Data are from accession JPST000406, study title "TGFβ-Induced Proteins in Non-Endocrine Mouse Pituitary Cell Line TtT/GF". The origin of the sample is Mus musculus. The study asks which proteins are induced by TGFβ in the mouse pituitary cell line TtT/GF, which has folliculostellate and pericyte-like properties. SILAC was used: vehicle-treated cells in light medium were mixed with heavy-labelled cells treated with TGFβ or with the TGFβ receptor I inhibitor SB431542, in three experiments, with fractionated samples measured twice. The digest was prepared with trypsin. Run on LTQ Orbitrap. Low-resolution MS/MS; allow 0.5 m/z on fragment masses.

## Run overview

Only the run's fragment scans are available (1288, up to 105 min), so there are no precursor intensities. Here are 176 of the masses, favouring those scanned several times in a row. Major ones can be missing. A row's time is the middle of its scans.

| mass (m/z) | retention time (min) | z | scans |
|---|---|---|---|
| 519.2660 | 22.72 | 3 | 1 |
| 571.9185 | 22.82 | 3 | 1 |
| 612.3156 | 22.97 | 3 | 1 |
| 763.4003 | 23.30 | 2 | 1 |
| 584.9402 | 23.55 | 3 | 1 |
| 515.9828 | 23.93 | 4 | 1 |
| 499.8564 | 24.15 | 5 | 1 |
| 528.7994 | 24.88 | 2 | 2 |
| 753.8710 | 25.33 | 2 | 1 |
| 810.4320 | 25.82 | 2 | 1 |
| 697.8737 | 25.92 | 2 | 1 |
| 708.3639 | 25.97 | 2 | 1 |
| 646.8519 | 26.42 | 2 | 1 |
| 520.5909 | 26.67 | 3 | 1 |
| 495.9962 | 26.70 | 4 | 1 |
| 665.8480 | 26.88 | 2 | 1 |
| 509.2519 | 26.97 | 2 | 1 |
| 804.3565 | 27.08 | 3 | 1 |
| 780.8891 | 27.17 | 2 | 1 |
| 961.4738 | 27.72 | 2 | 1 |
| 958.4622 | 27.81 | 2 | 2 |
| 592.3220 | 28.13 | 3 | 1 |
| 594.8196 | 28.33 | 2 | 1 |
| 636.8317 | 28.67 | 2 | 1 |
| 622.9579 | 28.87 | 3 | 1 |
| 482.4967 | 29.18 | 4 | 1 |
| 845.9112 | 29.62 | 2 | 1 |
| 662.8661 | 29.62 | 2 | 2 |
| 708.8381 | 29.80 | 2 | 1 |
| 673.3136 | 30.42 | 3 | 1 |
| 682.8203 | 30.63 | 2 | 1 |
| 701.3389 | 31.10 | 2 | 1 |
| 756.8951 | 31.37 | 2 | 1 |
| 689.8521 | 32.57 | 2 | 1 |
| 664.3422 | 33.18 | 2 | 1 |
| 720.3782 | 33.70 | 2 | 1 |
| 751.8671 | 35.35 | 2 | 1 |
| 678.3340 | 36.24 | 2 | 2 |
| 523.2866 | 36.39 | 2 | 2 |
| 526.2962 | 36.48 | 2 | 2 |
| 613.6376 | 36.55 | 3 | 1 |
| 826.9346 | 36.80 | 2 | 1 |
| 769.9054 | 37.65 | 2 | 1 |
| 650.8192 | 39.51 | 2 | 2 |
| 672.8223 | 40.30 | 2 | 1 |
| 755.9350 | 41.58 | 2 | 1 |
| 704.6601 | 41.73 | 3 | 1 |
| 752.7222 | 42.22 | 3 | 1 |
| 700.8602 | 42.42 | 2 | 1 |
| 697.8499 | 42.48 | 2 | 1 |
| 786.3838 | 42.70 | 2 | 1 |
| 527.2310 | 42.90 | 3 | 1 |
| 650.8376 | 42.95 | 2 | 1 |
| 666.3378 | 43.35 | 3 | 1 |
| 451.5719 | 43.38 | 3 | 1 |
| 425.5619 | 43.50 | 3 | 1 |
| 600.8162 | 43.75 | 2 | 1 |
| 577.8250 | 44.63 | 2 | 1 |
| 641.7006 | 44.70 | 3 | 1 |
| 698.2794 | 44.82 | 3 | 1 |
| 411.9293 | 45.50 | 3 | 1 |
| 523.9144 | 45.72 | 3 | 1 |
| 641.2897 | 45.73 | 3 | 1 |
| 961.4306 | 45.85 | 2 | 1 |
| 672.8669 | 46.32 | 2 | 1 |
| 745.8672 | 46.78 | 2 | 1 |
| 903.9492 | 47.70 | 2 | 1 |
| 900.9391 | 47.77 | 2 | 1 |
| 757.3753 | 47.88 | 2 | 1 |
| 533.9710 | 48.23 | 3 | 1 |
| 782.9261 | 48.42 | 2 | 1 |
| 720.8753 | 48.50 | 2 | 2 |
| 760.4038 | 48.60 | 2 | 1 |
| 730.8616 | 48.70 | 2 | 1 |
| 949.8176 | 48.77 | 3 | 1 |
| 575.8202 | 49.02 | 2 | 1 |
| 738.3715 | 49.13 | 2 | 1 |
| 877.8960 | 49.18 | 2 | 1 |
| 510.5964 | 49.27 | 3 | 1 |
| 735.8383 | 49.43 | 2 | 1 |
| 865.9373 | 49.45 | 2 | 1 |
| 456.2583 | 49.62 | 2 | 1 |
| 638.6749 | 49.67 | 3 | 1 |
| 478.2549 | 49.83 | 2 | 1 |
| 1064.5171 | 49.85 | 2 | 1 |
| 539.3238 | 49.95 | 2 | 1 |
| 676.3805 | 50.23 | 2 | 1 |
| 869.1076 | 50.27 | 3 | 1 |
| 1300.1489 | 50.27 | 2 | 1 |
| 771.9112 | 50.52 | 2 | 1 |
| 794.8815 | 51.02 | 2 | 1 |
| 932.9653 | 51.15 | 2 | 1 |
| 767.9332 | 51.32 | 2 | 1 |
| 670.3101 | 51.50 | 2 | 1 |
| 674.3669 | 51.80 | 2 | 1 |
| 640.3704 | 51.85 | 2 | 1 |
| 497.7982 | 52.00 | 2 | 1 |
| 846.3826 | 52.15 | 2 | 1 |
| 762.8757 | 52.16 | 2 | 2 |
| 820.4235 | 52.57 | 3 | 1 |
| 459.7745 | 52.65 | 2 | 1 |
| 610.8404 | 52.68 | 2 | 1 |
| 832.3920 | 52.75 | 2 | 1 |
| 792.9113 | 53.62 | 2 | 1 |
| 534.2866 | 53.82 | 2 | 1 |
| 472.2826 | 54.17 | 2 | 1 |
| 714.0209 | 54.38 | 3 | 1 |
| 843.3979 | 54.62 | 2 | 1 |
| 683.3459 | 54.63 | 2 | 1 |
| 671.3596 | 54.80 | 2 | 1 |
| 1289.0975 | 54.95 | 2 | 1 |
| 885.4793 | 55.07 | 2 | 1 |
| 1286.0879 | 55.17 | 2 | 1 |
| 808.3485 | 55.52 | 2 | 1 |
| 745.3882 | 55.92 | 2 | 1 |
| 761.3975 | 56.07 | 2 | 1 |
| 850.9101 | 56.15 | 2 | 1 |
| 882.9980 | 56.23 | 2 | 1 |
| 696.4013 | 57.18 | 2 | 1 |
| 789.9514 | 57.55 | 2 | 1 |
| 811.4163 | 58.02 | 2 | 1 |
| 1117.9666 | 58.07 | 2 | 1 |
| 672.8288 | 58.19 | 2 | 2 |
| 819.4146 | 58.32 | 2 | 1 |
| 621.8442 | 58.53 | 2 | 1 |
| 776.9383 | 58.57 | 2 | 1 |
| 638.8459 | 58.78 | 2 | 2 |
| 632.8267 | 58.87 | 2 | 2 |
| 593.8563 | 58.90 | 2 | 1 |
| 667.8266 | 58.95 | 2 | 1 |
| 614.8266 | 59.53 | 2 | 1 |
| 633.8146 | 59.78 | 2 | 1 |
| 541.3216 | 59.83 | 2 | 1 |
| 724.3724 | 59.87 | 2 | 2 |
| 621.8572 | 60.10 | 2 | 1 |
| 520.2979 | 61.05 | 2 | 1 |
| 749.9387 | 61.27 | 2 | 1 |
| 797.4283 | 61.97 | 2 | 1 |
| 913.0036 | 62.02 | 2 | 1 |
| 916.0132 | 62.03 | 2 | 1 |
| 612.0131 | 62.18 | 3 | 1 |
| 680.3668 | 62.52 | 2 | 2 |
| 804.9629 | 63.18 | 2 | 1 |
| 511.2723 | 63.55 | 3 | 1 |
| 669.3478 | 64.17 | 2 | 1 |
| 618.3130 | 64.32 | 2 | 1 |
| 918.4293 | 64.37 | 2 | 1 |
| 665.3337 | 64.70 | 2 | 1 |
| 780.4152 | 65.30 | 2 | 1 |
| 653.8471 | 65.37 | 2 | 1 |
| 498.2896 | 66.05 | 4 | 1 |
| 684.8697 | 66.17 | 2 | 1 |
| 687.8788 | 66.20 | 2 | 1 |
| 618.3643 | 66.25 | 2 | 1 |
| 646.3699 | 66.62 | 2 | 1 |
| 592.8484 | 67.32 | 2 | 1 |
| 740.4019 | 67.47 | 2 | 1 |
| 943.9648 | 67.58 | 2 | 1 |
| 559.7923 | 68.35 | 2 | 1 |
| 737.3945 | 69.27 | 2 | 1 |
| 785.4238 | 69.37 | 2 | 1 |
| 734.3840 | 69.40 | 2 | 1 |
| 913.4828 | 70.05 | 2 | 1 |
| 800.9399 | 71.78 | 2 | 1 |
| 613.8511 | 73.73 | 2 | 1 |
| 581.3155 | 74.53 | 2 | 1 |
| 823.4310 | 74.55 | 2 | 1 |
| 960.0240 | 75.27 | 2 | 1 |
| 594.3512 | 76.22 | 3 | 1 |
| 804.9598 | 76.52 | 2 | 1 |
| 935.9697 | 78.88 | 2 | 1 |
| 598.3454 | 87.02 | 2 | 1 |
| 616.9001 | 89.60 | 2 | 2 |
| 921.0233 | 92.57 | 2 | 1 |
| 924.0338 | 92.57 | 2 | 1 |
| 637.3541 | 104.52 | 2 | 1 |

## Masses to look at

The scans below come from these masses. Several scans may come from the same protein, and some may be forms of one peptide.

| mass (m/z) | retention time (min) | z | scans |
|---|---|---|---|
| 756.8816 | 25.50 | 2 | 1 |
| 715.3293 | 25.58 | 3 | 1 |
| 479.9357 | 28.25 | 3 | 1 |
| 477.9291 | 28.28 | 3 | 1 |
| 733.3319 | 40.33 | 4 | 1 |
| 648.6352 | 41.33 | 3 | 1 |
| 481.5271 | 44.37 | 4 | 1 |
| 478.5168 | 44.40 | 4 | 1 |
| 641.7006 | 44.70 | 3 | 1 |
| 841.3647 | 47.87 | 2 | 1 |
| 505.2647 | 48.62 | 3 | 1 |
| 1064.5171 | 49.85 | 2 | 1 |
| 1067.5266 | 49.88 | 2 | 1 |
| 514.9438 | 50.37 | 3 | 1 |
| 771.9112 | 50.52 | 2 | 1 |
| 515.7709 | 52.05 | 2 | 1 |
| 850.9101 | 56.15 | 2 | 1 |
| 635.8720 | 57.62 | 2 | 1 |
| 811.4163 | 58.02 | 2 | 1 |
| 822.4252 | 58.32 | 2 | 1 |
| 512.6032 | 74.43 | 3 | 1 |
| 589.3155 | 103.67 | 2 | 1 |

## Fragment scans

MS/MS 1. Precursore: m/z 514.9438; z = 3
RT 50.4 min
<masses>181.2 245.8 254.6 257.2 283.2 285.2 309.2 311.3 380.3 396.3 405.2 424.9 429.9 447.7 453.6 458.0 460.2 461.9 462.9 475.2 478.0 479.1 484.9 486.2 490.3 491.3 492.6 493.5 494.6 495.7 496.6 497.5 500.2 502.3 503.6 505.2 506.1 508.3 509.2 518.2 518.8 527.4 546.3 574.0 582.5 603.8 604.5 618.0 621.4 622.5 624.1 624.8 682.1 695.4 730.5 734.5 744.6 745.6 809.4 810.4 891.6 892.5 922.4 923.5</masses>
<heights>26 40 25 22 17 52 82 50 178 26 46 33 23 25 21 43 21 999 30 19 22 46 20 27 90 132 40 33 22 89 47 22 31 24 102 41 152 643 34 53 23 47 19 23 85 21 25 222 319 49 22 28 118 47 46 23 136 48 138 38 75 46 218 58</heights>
Possible sequences:
  HEM[Oxidation]LPANLIQAQR[Label:13C(6)], probability 90%
  H[Oxidation]EMLPANLIQAQR[Label:13C(6)], probability 5%
The site of the modification is ambiguous.
Peaks accounted for (first sequence):
181.2  y1
309.2  y2
380.3  y3
405.2  b7^2+
424.9  y7^2+
461.9  b8^2+
490.3  y4-H2O
491.3  y4-NH3
508.3  y4
527.4  b4
582.5  b10^2+
618.0  b11^2+
621.4  y5
622.5  y5 M+1
682.1  b12^2+
695.4  b6
734.5  y6
809.4  b7
810.4  b7 M+1
922.4  b8
923.5  b8 M+1

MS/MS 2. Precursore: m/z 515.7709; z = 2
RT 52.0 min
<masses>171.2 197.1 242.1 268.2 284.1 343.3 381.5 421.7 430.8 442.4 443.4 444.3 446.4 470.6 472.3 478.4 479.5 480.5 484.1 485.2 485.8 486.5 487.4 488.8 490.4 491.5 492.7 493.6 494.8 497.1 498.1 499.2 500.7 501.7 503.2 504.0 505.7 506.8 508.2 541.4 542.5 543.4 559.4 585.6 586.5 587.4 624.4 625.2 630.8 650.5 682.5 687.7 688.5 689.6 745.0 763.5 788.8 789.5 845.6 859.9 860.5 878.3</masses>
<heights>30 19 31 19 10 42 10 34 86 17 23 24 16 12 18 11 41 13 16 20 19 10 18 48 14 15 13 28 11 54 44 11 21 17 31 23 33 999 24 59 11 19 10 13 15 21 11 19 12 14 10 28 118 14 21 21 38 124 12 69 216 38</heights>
Possible sequences:
  GLATFC[Carbamidomethyl]LDK[Label:13C(6)], probability 99%
Peaks accounted for:
171.2  b2
242.1  b3
343.3  b4
430.8  y7^2+
506.8  precursor-H2O^2+
541.4  y4
542.5  y4 M+1
688.5  y5
689.6  y5 M+1
763.5  b7
789.5  y6
860.5  y7

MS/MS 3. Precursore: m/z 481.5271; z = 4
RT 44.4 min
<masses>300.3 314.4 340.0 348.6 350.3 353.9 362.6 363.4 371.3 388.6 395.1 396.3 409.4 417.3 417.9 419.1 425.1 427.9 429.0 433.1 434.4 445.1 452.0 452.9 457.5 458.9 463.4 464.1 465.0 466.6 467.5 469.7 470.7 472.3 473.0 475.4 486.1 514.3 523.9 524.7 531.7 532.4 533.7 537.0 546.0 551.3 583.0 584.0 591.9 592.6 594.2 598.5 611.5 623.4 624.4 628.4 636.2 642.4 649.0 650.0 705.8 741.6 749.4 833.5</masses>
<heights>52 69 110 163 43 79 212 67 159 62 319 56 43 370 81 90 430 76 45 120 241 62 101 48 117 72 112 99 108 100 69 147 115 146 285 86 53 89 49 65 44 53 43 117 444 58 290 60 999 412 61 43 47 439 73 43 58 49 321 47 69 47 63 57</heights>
Possible sequences:
  K[Label:13C(6)]HLEINPDHPIVETLR[Label:13C(6)], probability 99%
Peaks accounted for:
371.3  b6^2+
395.1  y3
396.3  y3 M+1
417.3  y7^2+
433.1  y11^3+
434.4  b11^3+
514.3  b4
537.0  b9-H2O^2+
546.0  b9^2+
583.0  y10-H2O^2+
591.9  y10^2+
623.4  y5
624.4  y5 M+1
649.0  y11^2+
741.6  b6
833.5  y7

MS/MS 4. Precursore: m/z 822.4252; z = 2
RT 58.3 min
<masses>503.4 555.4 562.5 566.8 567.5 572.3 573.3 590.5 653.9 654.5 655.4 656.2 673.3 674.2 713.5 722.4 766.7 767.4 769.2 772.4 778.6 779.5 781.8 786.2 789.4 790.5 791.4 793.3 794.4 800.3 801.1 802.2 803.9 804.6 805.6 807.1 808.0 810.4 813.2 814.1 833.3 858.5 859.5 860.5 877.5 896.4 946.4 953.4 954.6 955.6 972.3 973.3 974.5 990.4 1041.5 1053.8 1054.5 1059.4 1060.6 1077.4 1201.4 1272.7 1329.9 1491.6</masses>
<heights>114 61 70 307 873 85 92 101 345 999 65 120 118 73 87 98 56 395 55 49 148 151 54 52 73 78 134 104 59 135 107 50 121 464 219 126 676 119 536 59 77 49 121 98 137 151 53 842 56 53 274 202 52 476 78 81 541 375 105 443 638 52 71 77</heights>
Possible sequences:
  VTNGAFTGEISPGM[Oxidation]IK[Label:13C(6)], probability 90%
  VTNGAFTGEISP[Oxidation]GMIK[Label:13C(6)], probability 10%
The site of the modification is ambiguous.
Peaks accounted for (first sequence):
567.5  y5
572.3  b6-H2O
573.3  b6-NH3
590.5  b6
654.5  y6
655.4  y6 M+1
673.3  b7-H2O
713.5  y14-H2O^2+
722.4  y14^2+
767.4  y7
813.2  precursor-H2O^2+
859.5  b9-H2O
877.5  b9
896.4  y8
953.4  y9
972.3  b10-H2O
973.3  b10-H2O M+1
990.4  b10
1054.5  y10
1059.4  b11-H2O
1060.6  b11-H2O M+1
1077.4  b11
1201.4  y11
1272.7  y12
1491.6  b15

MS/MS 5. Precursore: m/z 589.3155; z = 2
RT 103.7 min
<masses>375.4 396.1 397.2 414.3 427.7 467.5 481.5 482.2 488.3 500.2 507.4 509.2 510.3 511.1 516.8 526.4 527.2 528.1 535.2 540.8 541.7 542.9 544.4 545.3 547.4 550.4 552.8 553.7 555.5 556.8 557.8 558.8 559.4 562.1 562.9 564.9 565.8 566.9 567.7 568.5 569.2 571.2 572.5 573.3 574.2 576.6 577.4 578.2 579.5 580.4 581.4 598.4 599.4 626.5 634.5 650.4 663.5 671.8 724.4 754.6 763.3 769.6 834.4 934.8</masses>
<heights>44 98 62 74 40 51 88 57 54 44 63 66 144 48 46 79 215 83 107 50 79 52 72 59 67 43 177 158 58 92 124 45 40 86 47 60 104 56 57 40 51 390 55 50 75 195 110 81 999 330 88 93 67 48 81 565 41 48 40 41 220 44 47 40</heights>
Possible sequences:
  EITALAPSTM[Oxidation]K, probability 25%
Peaks accounted for:
482.2  y4
510.3  b5-H2O
511.1  b5-H2O M+1
579.5  y5
650.4  y6
763.3  y7
834.4  y8

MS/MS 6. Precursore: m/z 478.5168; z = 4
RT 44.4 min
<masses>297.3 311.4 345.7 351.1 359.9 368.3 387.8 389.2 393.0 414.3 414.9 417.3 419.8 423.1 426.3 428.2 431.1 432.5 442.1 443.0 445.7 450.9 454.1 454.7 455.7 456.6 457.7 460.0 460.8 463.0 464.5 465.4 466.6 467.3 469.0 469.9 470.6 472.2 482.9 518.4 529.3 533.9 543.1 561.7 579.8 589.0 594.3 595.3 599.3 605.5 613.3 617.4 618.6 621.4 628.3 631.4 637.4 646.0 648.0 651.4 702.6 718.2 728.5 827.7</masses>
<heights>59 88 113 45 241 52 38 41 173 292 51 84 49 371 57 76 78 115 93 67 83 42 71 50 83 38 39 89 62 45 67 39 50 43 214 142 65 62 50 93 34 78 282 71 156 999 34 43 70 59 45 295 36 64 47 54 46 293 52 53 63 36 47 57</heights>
Possible sequences:
  KHLEINPDHPIVETLR, probability 99%
Peaks accounted for:
311.4  b5^2+
389.2  y3
393.0  y10^3+
414.3  y7^2+
432.5  b11^3+
518.4  y4
543.1  b9^2+
579.8  b15^3+ or y10-H2O^2+
589.0  y10^2+
617.4  y5
621.4  b5
646.0  y11^2+

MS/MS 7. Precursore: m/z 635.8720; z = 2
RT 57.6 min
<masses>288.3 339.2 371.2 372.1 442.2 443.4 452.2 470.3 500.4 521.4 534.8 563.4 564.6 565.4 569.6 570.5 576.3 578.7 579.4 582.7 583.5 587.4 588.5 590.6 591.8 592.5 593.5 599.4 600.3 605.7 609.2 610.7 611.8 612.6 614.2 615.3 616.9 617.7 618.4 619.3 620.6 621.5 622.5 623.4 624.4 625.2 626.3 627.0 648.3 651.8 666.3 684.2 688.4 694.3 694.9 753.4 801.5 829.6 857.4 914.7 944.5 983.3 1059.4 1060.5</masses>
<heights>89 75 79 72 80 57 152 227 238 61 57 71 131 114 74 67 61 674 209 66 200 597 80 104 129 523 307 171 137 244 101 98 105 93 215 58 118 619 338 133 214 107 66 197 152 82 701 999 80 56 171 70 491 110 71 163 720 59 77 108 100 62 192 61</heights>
Possible sequences:
  IAATILTSPDLR, probability 99%
Peaks accounted for:
288.3  y2
339.2  b4-H2O
470.3  b5
500.4  y4
579.4  y11^2+
583.5  b6
587.4  y5
588.5  y5 M+1
627.0  precursor-H2O^2+
688.4  y6
801.5  y7
914.7  y8

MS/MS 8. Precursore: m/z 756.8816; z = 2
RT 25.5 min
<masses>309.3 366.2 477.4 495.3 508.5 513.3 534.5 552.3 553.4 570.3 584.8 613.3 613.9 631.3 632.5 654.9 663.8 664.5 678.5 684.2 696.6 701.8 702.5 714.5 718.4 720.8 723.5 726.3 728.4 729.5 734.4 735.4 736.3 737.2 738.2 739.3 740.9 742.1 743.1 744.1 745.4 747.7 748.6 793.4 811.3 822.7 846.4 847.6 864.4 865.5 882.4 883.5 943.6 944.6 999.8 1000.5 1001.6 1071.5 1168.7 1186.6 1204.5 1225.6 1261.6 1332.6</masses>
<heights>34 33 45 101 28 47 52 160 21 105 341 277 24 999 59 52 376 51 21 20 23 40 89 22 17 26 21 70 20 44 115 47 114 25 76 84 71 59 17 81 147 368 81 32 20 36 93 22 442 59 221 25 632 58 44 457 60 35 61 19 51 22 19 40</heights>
Possible sequences:
  GETGPAGPSGAPGPAGAR[Label:13C(6)], probability 99%
Peaks accounted for:
309.3  y3
477.4  y5
495.3  b6-H2O
513.3  b6
534.5  y6
552.3  b7-H2O
553.4  b7-H2O M+1
570.3  b7
584.8  y14^2+
613.3  y15^2+ or y7-H2O
631.3  y7
632.5  y7 M+1
663.8  y16^2+
702.5  y8
726.3  a9
728.4  y17^2+
736.3  b9-H2O
737.2  b9-H2O M+1
747.7  precursor-H2O^2+
793.4  b10-H2O
811.3  b10
846.4  y10
864.4  b11-H2O
865.5  b11-H2O M+1
882.4  b11
883.5  b11 M+1
943.6  y11
944.6  y11 M+1
1000.5  y12
1001.6  y12 M+1
1071.5  y13
1168.7  y14
1186.6  b15-H2O
1204.5  b15
1225.6  y15
1261.6  b16
1332.6  b17

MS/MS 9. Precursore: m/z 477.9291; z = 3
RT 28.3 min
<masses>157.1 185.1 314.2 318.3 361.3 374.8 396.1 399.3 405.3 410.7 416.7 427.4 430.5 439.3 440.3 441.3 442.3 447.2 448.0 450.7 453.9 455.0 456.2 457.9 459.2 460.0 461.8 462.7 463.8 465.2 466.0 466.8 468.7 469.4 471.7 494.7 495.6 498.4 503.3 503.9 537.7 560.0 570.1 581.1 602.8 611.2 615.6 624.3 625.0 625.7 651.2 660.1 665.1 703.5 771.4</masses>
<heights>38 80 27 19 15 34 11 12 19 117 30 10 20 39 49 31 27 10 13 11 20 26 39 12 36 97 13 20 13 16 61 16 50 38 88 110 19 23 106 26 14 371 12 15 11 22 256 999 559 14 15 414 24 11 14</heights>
Possible sequences:
  LAEIQELHHSVR, probability 99%
Peaks accounted for:
185.1  b2
314.2  b3
374.8  y6^2+
410.7  y10-H2O^3+
439.3  y7^2+
494.7  y8-H2O^2+ or y8-NH3^2+
498.4  y4
503.3  y8^2+
560.0  y9^2+
615.6  y10-H2O^2+
624.3  y10^2+
660.1  y11^2+

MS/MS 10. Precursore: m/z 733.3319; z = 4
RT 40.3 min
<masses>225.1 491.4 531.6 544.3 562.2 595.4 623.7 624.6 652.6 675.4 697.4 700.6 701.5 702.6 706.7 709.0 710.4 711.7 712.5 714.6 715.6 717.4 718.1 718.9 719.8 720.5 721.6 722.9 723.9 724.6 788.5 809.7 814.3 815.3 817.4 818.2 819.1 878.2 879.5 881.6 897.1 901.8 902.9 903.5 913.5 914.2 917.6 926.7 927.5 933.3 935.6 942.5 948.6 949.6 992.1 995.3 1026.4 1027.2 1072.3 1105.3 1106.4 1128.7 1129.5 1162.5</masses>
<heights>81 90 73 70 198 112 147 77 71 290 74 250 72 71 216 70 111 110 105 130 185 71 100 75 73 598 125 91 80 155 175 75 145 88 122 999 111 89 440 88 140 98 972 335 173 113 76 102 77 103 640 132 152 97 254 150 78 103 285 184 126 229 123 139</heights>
Possible sequences:
  SHAC[Carbamidomethyl]ENDQYGK[Label:13C(6)]PGGC[Carbamidomethyl]SDIC[Carbamidomethyl]LLANSHK[Label:13C(6)], probability 99%
Peaks accounted for:
225.1  b2
491.4  y4
531.6  y9^2+
544.3  y5-H2O
562.2  y5
675.4  y6
697.4  b12^2+
706.7  y19^3+
788.5  y7
814.3  b7
815.3  b7 M+1
818.2  y15^2+
878.2  b16^2+
879.5  y23^3+
902.9  y24^3+
913.5  y17^2+
935.6  b17^2+
942.5  b8
948.6  y8
949.6  y8 M+1
992.1  b18^2+
995.3  y18^2+
1072.3  b19^2+
1105.3  b9
1106.4  b9 M+1
1128.7  b20^2+
1162.5  b10

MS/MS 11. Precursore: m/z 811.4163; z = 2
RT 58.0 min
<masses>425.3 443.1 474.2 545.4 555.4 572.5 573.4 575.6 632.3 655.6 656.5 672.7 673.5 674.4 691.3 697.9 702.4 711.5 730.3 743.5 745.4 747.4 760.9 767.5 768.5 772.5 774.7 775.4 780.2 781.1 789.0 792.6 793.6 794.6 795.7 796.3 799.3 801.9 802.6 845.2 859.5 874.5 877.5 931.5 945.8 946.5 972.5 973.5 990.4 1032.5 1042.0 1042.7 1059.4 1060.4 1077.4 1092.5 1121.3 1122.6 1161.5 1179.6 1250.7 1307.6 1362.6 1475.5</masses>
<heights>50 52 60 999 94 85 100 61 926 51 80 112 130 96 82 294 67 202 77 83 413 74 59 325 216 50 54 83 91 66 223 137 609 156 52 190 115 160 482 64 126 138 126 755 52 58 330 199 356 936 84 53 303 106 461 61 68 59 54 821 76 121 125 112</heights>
Compared with scan 4, this peptide measures about 22.02 Da lighter. Recurring here: that scan's b9, b10 and b11. Moved by the same mass: that scan's y5 to 545.4, y6 to 632.3, y7 to 745.4, y8 to 874.5, y9 to 931.5.
Possible sequences:
  VTNGAFTGEISPGMIK, probability 99%
Peaks accounted for:
425.3  b5-H2O
443.1  b5
545.4  y5
572.5  b6-H2O
573.4  b6-NH3
632.3  y6
673.5  b7-H2O
691.3  b7
702.4  y14-H2O^2+
711.5  y14^2+
730.3  b8-H2O
745.4  y7
802.6  precursor-H2O^2+
859.5  b9-H2O
874.5  y8
877.5  b9
931.5  y9
972.5  b10-H2O
990.4  b10
1032.5  y10
1077.4  b11
1161.5  y11-H2O
1179.6  y11
1250.7  y12
1307.6  y13
1362.6  b14
1475.5  b15

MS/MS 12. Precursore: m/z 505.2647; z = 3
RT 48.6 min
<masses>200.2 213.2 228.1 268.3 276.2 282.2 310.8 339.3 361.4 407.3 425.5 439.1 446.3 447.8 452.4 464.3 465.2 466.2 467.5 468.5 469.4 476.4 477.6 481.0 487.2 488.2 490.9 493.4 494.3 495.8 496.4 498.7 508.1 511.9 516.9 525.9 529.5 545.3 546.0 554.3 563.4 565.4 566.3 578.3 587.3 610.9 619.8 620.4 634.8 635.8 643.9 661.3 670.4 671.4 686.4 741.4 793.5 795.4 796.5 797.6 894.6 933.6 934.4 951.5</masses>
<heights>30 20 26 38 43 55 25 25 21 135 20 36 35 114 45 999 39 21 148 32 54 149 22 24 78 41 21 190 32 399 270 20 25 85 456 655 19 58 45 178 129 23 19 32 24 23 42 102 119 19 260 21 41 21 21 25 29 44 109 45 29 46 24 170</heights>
Possible sequences:
  NLLHVTDTGVGMTR, probability 99%
Peaks accounted for:
200.2  a2
228.1  b2
276.2  y2
282.2  y5^2+
407.3  y3
446.3  y4-H2O
447.8  b8^2+
464.3  y4
465.2  y4 M+1
467.5  b9-H2O^2+ or y13^3+
469.4  y9^2+
476.4  b9^2+
516.9  b10-H2O^2+
525.9  b10^2+
554.3  b11^2+
563.4  y5
587.3  y11^2+
620.4  y6
634.8  y12-H2O^2+
643.9  y12^2+
670.4  b13^2+
793.5  b7
894.6  b8
951.5  b9

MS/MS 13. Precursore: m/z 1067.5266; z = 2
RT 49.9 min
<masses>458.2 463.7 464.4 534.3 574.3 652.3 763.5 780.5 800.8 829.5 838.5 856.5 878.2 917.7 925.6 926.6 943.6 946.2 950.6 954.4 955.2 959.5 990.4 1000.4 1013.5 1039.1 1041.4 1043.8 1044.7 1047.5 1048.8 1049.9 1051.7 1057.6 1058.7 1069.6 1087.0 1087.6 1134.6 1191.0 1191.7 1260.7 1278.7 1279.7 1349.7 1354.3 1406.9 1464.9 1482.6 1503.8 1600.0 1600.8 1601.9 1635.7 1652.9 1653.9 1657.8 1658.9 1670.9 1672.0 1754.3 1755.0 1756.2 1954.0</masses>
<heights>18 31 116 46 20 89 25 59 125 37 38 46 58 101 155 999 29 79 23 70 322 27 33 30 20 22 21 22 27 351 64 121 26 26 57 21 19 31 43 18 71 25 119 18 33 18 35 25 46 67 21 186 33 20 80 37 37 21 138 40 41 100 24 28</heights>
Possible sequences:
  GPAGPPGPPGASGSPGLQGMPGER[Label:13C(6)], probability 99%
Peaks accounted for:
464.4  y4
534.3  b7
652.3  y6
763.5  y7-NH3
780.5  y7
800.8  y17^2+
829.5  y18^2+
838.5  b11-H2O
856.5  b11
878.2  y19^2+
917.7  y20-H2O^2+
925.6  b12-H2O
926.6  y20^2+
943.6  b12
950.6  y9
955.2  y21^2+
1039.1  y23^2+
1047.5  y10
1058.7  precursor-H2O^2+
1069.6  b14-H2O
1087.6  b14
1134.6  y11
1191.7  y12
1260.7  y13-H2O
1278.7  y13
1279.7  y13 M+1
1349.7  y14
1406.9  y15
1464.9  b18-H2O
1503.8  y16
1600.8  y17
1601.9  y17 M+1
1652.9  b20-H2O
1657.8  y18
1658.9  y18 M+1
1670.9  b20
1672.0  b20 M+1
1755.0  y19
1756.2  y19 M+1
1954.0  b23

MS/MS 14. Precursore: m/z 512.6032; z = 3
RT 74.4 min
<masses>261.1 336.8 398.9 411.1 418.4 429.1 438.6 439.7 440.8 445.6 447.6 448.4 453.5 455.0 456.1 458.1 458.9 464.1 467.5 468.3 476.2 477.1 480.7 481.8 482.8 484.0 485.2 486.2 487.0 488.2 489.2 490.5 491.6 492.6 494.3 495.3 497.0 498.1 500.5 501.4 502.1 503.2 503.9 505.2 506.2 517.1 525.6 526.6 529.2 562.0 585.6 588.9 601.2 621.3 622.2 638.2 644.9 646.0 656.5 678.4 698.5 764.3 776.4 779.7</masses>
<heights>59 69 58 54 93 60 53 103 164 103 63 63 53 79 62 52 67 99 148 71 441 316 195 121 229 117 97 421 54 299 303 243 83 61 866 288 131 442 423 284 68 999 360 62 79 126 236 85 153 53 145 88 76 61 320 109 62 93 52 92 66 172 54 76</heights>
Possible sequences:
  NLLHVTDTGVGM[Oxidation]TR[Label:13C(6)], probability 30%
Peaks accounted for:
429.1  y3
476.2  b9^2+
480.7  y9^2+
486.2  y4
525.6  b10^2+
678.4  b6 or b13^2+

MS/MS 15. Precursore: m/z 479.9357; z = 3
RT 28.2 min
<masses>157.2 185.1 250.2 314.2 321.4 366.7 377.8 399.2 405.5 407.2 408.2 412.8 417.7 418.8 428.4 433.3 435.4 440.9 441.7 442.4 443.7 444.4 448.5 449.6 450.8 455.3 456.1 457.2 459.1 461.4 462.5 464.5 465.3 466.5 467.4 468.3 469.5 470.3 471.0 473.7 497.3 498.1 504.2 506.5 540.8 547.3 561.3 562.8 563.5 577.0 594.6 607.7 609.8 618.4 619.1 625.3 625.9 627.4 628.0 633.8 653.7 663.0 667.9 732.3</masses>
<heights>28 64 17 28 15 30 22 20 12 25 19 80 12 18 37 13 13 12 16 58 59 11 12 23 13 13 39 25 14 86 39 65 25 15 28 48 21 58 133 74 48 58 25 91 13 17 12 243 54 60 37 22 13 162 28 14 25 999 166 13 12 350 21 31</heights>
Relative to scan 9, the neutral mass is about 6.02 Da heavier. The peaks in common include that scan's b2 and b3. Shifted by that mass, divided by the ion's charge: that scan's y4 to 504.2, y6^2+ to 377.8, y8^2+ to 506.5, y9^2+ to 562.8, y10^2+ to 627.4.
Possible sequences:
  LAEIQELHHSVR[Label:13C(6)], probability 99%
Peaks accounted for:
157.2  a2
185.1  b2
314.2  b3
377.8  y6^2+
504.2  y4
506.5  y8^2+
562.8  y9^2+
618.4  y10-H2O^2+
627.4  y10^2+
663.0  y11^2+

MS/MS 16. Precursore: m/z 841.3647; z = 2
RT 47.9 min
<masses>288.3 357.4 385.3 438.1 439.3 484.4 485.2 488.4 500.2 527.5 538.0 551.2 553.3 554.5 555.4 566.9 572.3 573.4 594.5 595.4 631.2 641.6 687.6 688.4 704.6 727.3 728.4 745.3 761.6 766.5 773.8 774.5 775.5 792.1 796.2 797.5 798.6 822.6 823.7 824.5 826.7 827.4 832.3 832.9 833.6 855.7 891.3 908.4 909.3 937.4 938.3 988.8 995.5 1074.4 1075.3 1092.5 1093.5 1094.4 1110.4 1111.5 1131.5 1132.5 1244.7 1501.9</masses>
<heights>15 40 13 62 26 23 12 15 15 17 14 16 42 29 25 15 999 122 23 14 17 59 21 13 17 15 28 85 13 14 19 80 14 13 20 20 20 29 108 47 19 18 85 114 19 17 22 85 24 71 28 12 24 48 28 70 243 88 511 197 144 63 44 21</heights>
Possible sequences:
  C[Carbamidomethyl]NYLGHYSDPMYR[Label:13C(6)], probability 99%
Peaks accounted for:
438.1  b3
551.2  b4
572.3  y4
573.4  y4 M+1
727.3  b6-H2O
728.4  b6-NH3
745.3  b6
774.5  y6
775.5  y6 M+1
832.3  precursor-H2O^2+
891.3  b7-NH3
908.4  b7
909.3  b7 M+1
937.4  y7
938.3  y7 M+1
995.5  b8
1074.4  y8
1075.3  y8 M+1
1092.5  b9-H2O
1093.5  b9-NH3
1094.4  b9-NH3 M+1
1110.4  b9
1111.5  b9 M+1
1131.5  y9
1132.5  y9 M+1
1244.7  y10

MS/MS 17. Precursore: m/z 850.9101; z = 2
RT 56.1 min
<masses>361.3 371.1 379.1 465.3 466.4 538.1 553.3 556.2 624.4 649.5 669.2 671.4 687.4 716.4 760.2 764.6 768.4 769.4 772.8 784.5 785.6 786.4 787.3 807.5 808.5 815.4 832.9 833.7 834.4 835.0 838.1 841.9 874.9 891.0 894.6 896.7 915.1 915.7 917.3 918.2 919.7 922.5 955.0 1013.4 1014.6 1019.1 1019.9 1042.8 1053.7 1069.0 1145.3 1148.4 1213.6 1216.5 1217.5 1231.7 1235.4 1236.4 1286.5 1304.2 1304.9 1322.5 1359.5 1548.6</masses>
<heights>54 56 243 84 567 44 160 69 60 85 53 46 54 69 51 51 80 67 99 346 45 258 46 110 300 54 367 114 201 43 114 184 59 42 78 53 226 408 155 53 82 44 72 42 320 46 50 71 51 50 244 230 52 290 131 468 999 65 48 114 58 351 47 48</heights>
Possible sequences:
  GVLSQAMVMC[Carbamidomethyl]ASSPEK[Label:13C(6)], probability 99%
Peaks accounted for:
379.1  y3
466.4  y4
538.1  b6-H2O
553.3  y5
556.2  b6
624.4  y6
669.2  b7-H2O
687.4  b7
716.4  y13^2+
768.4  b8-H2O
772.8  y14^2+
784.5  y7
785.6  y7 M+1
786.4  b8
787.3  b8 M+1
841.9  precursor-H2O^2+
915.7  y8
917.3  b9
918.2  b9 M+1
1014.6  y9
1145.3  y10
1148.4  b11
1216.5  y11
1235.4  b12
1236.4  b12 M+1
1322.5  b13
1548.6  b15

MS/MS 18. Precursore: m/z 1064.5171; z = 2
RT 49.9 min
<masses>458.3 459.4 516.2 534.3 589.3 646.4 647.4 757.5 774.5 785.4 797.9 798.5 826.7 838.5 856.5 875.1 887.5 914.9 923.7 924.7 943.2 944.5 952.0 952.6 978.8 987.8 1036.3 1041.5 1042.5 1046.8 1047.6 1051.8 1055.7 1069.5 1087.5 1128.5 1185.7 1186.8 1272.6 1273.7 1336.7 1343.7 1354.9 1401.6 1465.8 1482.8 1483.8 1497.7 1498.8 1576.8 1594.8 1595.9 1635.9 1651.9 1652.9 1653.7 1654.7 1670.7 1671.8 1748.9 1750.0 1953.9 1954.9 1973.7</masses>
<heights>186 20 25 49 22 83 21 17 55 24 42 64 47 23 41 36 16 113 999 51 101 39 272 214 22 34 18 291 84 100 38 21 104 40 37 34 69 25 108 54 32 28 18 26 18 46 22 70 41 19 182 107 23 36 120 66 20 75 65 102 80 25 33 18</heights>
Compared with scan 13, this peptide measures about 6.02 Da lighter. The peaks in common include that scan's b7, b11, b14, b20 and b23. Shifted by that mass: scan 13's y4 to 458.3, y6 to 646.4, y7 to 774.5, y9 to 944.5, y10 to 1041.5.
Possible sequences:
  GPAGPPGPPGASGSPGLQGMPGER, probability 99%
Peaks accounted for:
458.3  y4
516.2  b7-H2O
534.3  b7
589.3  y5
646.4  y6
647.4  y6 M+1
774.5  y7
785.4  b10
797.9  y17^2+
838.5  b11-H2O
856.5  b11
875.1  y19^2+
887.5  y8
923.7  y20^2+
943.2  y21-H2O^2+
944.5  y9
952.0  y21^2+
1041.5  y10
1042.5  y10 M+1
1055.7  precursor-H2O^2+
1069.5  b14-H2O
1087.5  b14
1128.5  y11
1185.7  y12
1186.8  y12 M+1
1272.6  y13
1273.7  y13 M+1
1336.7  b17-H2O
1343.7  y14
1465.8  b18-NH3
1482.8  b18
1483.8  b18 M+1
1497.7  y16
1498.8  y16 M+1
1576.8  y17-H2O
1594.8  y17
1595.9  y17 M+1
1651.9  y18
1652.9  b20-H2O
1670.7  b20
1671.8  b20 M+1
1748.9  y19
1953.9  b23
1954.9  b23 M+1

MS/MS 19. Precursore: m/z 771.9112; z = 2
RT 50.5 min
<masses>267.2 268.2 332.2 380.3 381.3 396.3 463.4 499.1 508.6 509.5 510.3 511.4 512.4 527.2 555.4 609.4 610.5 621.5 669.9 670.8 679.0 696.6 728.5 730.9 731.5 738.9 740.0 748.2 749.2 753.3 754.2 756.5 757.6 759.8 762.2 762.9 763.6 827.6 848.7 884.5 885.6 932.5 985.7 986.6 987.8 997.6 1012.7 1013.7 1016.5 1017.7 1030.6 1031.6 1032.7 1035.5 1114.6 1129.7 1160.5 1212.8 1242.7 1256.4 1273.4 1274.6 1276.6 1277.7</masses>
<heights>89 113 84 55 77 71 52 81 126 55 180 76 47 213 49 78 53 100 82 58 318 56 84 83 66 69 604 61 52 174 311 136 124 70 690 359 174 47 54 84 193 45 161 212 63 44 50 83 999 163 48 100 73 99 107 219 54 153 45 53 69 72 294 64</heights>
The same neutral mass as scan 1, at another charge and at about the same time. Recurring here: that scan's b4, y3 and y5.
Possible sequences:
  HEM[Oxidation]LPANLIQAQR[Label:13C(6)], probability 99%
Peaks accounted for:
267.2  b2
380.3  y3
499.1  a4
527.2  b4
621.5  y5
762.9  precursor-H2O^2+
848.7  y7
1016.5  y9
1017.7  y9 M+1
1035.5  b9
1129.7  y10
1276.6  y11
1277.7  y11 M+1

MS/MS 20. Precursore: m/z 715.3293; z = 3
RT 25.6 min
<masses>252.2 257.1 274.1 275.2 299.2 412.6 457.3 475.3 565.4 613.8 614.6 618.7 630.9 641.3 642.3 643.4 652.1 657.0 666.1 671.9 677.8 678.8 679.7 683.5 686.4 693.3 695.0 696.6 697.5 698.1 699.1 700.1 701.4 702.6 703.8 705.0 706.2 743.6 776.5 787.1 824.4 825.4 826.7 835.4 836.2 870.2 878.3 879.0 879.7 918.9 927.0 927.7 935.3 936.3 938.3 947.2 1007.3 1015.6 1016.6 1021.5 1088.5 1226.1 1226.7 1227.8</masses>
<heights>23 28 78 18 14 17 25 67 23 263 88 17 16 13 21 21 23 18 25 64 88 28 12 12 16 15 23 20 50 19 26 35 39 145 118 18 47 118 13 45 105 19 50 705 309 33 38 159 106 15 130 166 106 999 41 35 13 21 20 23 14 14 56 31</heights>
Possible sequences:
  LC[Carbamidomethyl]NSPSPQMNGK[Label:13C(6)]PC[Carbamidomethyl]EGEAR[Label:13C(6)], probability 99%
Peaks accounted for:
252.2  y2
274.1  b2
457.3  b4-H2O
475.3  b4
642.3  b6-NH3
677.8  y18^3+
695.0  y12^2+
743.6  y13^2+
787.1  y14^2+
824.4  y7
825.4  y7 M+1
835.4  y15^2+
879.0  y16^2+
927.0  y17-H2O^2+
936.3  y17^2+
947.2  b17^2+

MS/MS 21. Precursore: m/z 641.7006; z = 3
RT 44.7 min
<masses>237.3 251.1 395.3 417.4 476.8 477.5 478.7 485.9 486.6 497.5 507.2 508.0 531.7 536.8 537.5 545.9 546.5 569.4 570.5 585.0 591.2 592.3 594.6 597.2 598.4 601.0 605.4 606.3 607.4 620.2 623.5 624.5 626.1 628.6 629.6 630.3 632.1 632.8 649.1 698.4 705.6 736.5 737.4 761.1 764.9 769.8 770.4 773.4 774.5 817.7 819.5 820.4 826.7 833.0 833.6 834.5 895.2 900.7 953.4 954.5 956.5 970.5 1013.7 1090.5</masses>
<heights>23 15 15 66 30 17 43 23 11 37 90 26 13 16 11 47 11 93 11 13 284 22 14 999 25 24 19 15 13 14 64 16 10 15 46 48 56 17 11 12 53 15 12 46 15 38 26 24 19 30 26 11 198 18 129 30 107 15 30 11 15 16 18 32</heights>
Same neutral mass as scan 3, at another charge and at about the same time. Shared peaks include that scan's b9^2+, y5, y7 and y7^2+.
Possible sequences:
  K[Label:13C(6)]HLEINPDHPIVETLR[Label:13C(6)], probability 99%
Peaks accounted for:
417.4  y7^2+
485.9  y8^2+
507.2  y4-NH3
508.0  y4-NH3 M+1
545.9  b9^2+
597.2  y15^3+
623.5  y5
624.5  y5 M+1
705.6  y12^2+
769.8  y13^2+
826.7  y14^2+
833.6  y7
834.5  y7 M+1
895.2  y15^2+
1090.5  b9

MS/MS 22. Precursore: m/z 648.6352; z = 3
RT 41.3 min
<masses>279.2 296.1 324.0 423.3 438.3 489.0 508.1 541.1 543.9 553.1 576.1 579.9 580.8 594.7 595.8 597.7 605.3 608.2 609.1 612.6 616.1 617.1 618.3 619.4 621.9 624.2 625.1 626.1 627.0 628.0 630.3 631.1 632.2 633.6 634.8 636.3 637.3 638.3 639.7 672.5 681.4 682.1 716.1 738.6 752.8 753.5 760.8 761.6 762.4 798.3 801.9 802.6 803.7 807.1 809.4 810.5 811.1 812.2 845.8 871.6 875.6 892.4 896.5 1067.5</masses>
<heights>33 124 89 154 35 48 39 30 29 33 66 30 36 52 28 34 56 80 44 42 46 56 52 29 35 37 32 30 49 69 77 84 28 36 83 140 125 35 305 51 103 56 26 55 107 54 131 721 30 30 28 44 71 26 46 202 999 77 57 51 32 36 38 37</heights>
Possible sequences:
  C[Carbamidomethyl]YVC[Carbamidomethyl]EQQTHGVFNPAK[Label:13C(6)], probability 99%
Peaks accounted for:
296.1  a2
324.0  b2
423.3  b3
438.3  y8^2+
489.0  y9^2+
553.1  y10^2+
681.4  y6 or y12^2+
752.8  y13-H2O^2+ or y13-NH3^2+
761.6  y13^2+
811.1  y14^2+
875.6  y8
892.4  y15^2+
896.5  b15^2+

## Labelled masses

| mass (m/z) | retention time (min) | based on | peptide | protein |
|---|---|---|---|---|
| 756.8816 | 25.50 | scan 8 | GETGPAGPSGAPGPAGAR[Label:13C(6)] | Col3a1 |
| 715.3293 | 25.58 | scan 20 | LC[Carbamidomethyl]NSPSPQMNGK[Label:13C(6)]PC[Carbamidomethyl]EGEAR[Label:13C(6)] | Thbs1 |
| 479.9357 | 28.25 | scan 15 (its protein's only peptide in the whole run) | LAEIQELHHSVR[Label:13C(6)] | Ccdc22 (rests on one peptide) |
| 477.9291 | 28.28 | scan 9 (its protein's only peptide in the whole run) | LAEIQELHHSVR | Ccdc22 (rests on one peptide) |
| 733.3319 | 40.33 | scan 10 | SHAC[Carbamidomethyl]ENDQYGK[Label:13C(6)]PGGC[Carbamidomethyl]SDIC[Carbamidomethyl]LLANSHK[Label:13C(6)] | Lrp1 |
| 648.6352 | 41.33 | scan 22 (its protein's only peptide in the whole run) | C[Carbamidomethyl]YVC[Carbamidomethyl]EQQTHGVFNPAK[Label:13C(6)] | Rnf113a2 (rests on one peptide) |
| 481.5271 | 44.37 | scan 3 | K[Label:13C(6)]HLEINPDHPIVETLR[Label:13C(6)] | Hsp90ab1 |
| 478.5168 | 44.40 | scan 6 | KHLEINPDHPIVETLR | Hsp90ab1 |
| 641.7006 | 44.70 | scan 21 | K[Label:13C(6)]HLEINPDHPIVETLR[Label:13C(6)] | Hsp90ab1 |
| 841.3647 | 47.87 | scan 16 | C[Carbamidomethyl]NYLGHYSDPMYR[Label:13C(6)] | Thbs1 |
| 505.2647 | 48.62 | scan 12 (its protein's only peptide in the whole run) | NLLHVTDTGVGMTR | Hsp90b1 (rests on one peptide) |
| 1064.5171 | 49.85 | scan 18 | GPAGPPGPPGASGSPGLQGMPGER | Col3a1 |
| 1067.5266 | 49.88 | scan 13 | GPAGPPGPPGASGSPGLQGMPGER[Label:13C(6)] | Col3a1 |
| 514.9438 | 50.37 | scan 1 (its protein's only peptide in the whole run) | HEM[Oxidation]LPANLIQAQR[Label:13C(6)] (site uncertain) | Pgd (rests on one peptide) |
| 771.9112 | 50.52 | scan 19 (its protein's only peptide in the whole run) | HEM[Oxidation]LPANLIQAQR[Label:13C(6)] | Pgd (rests on one peptide) |
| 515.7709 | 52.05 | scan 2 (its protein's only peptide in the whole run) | GLATFC[Carbamidomethyl]LDK[Label:13C(6)] | Pgrmc2 (or a close relative) (rests on one peptide) |
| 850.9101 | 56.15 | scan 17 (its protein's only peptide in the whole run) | GVLSQAMVMC[Carbamidomethyl]ASSPEK[Label:13C(6)] | Aimp1 (rests on one peptide) |
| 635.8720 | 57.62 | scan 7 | IAATILTSPDLR | Got2 |
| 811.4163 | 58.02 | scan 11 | VTNGAFTGEISPGMIK | Tpi1 |
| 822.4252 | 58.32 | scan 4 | VTNGAFTGEISPGM[Oxidation]IK[Label:13C(6)] (site uncertain) | Tpi1 |
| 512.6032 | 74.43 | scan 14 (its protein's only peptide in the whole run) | NLLHVTDTGVGM[Oxidation]TR[Label:13C(6)] (only a guess) | Hsp90b1, if the peptide is right (rests on one peptide) |
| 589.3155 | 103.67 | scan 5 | EITALAPSTM[Oxidation]K (only a guess) | Actg1 (or a close relative), if the peptide is right |

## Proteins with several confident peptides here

- Scans 8, 13 and 18: 2 peptides of Collagen alpha-1(III) chain (Col3a1, P08121). These scans cover residues 707-730 and 1064-1081 of its 1464 residues.
- Scans 16 and 20: 2 peptides of Thrombospondin-1 (Thbs1, P35441). These scans cover residues 461-479 and 663-675 of its 1170 residues.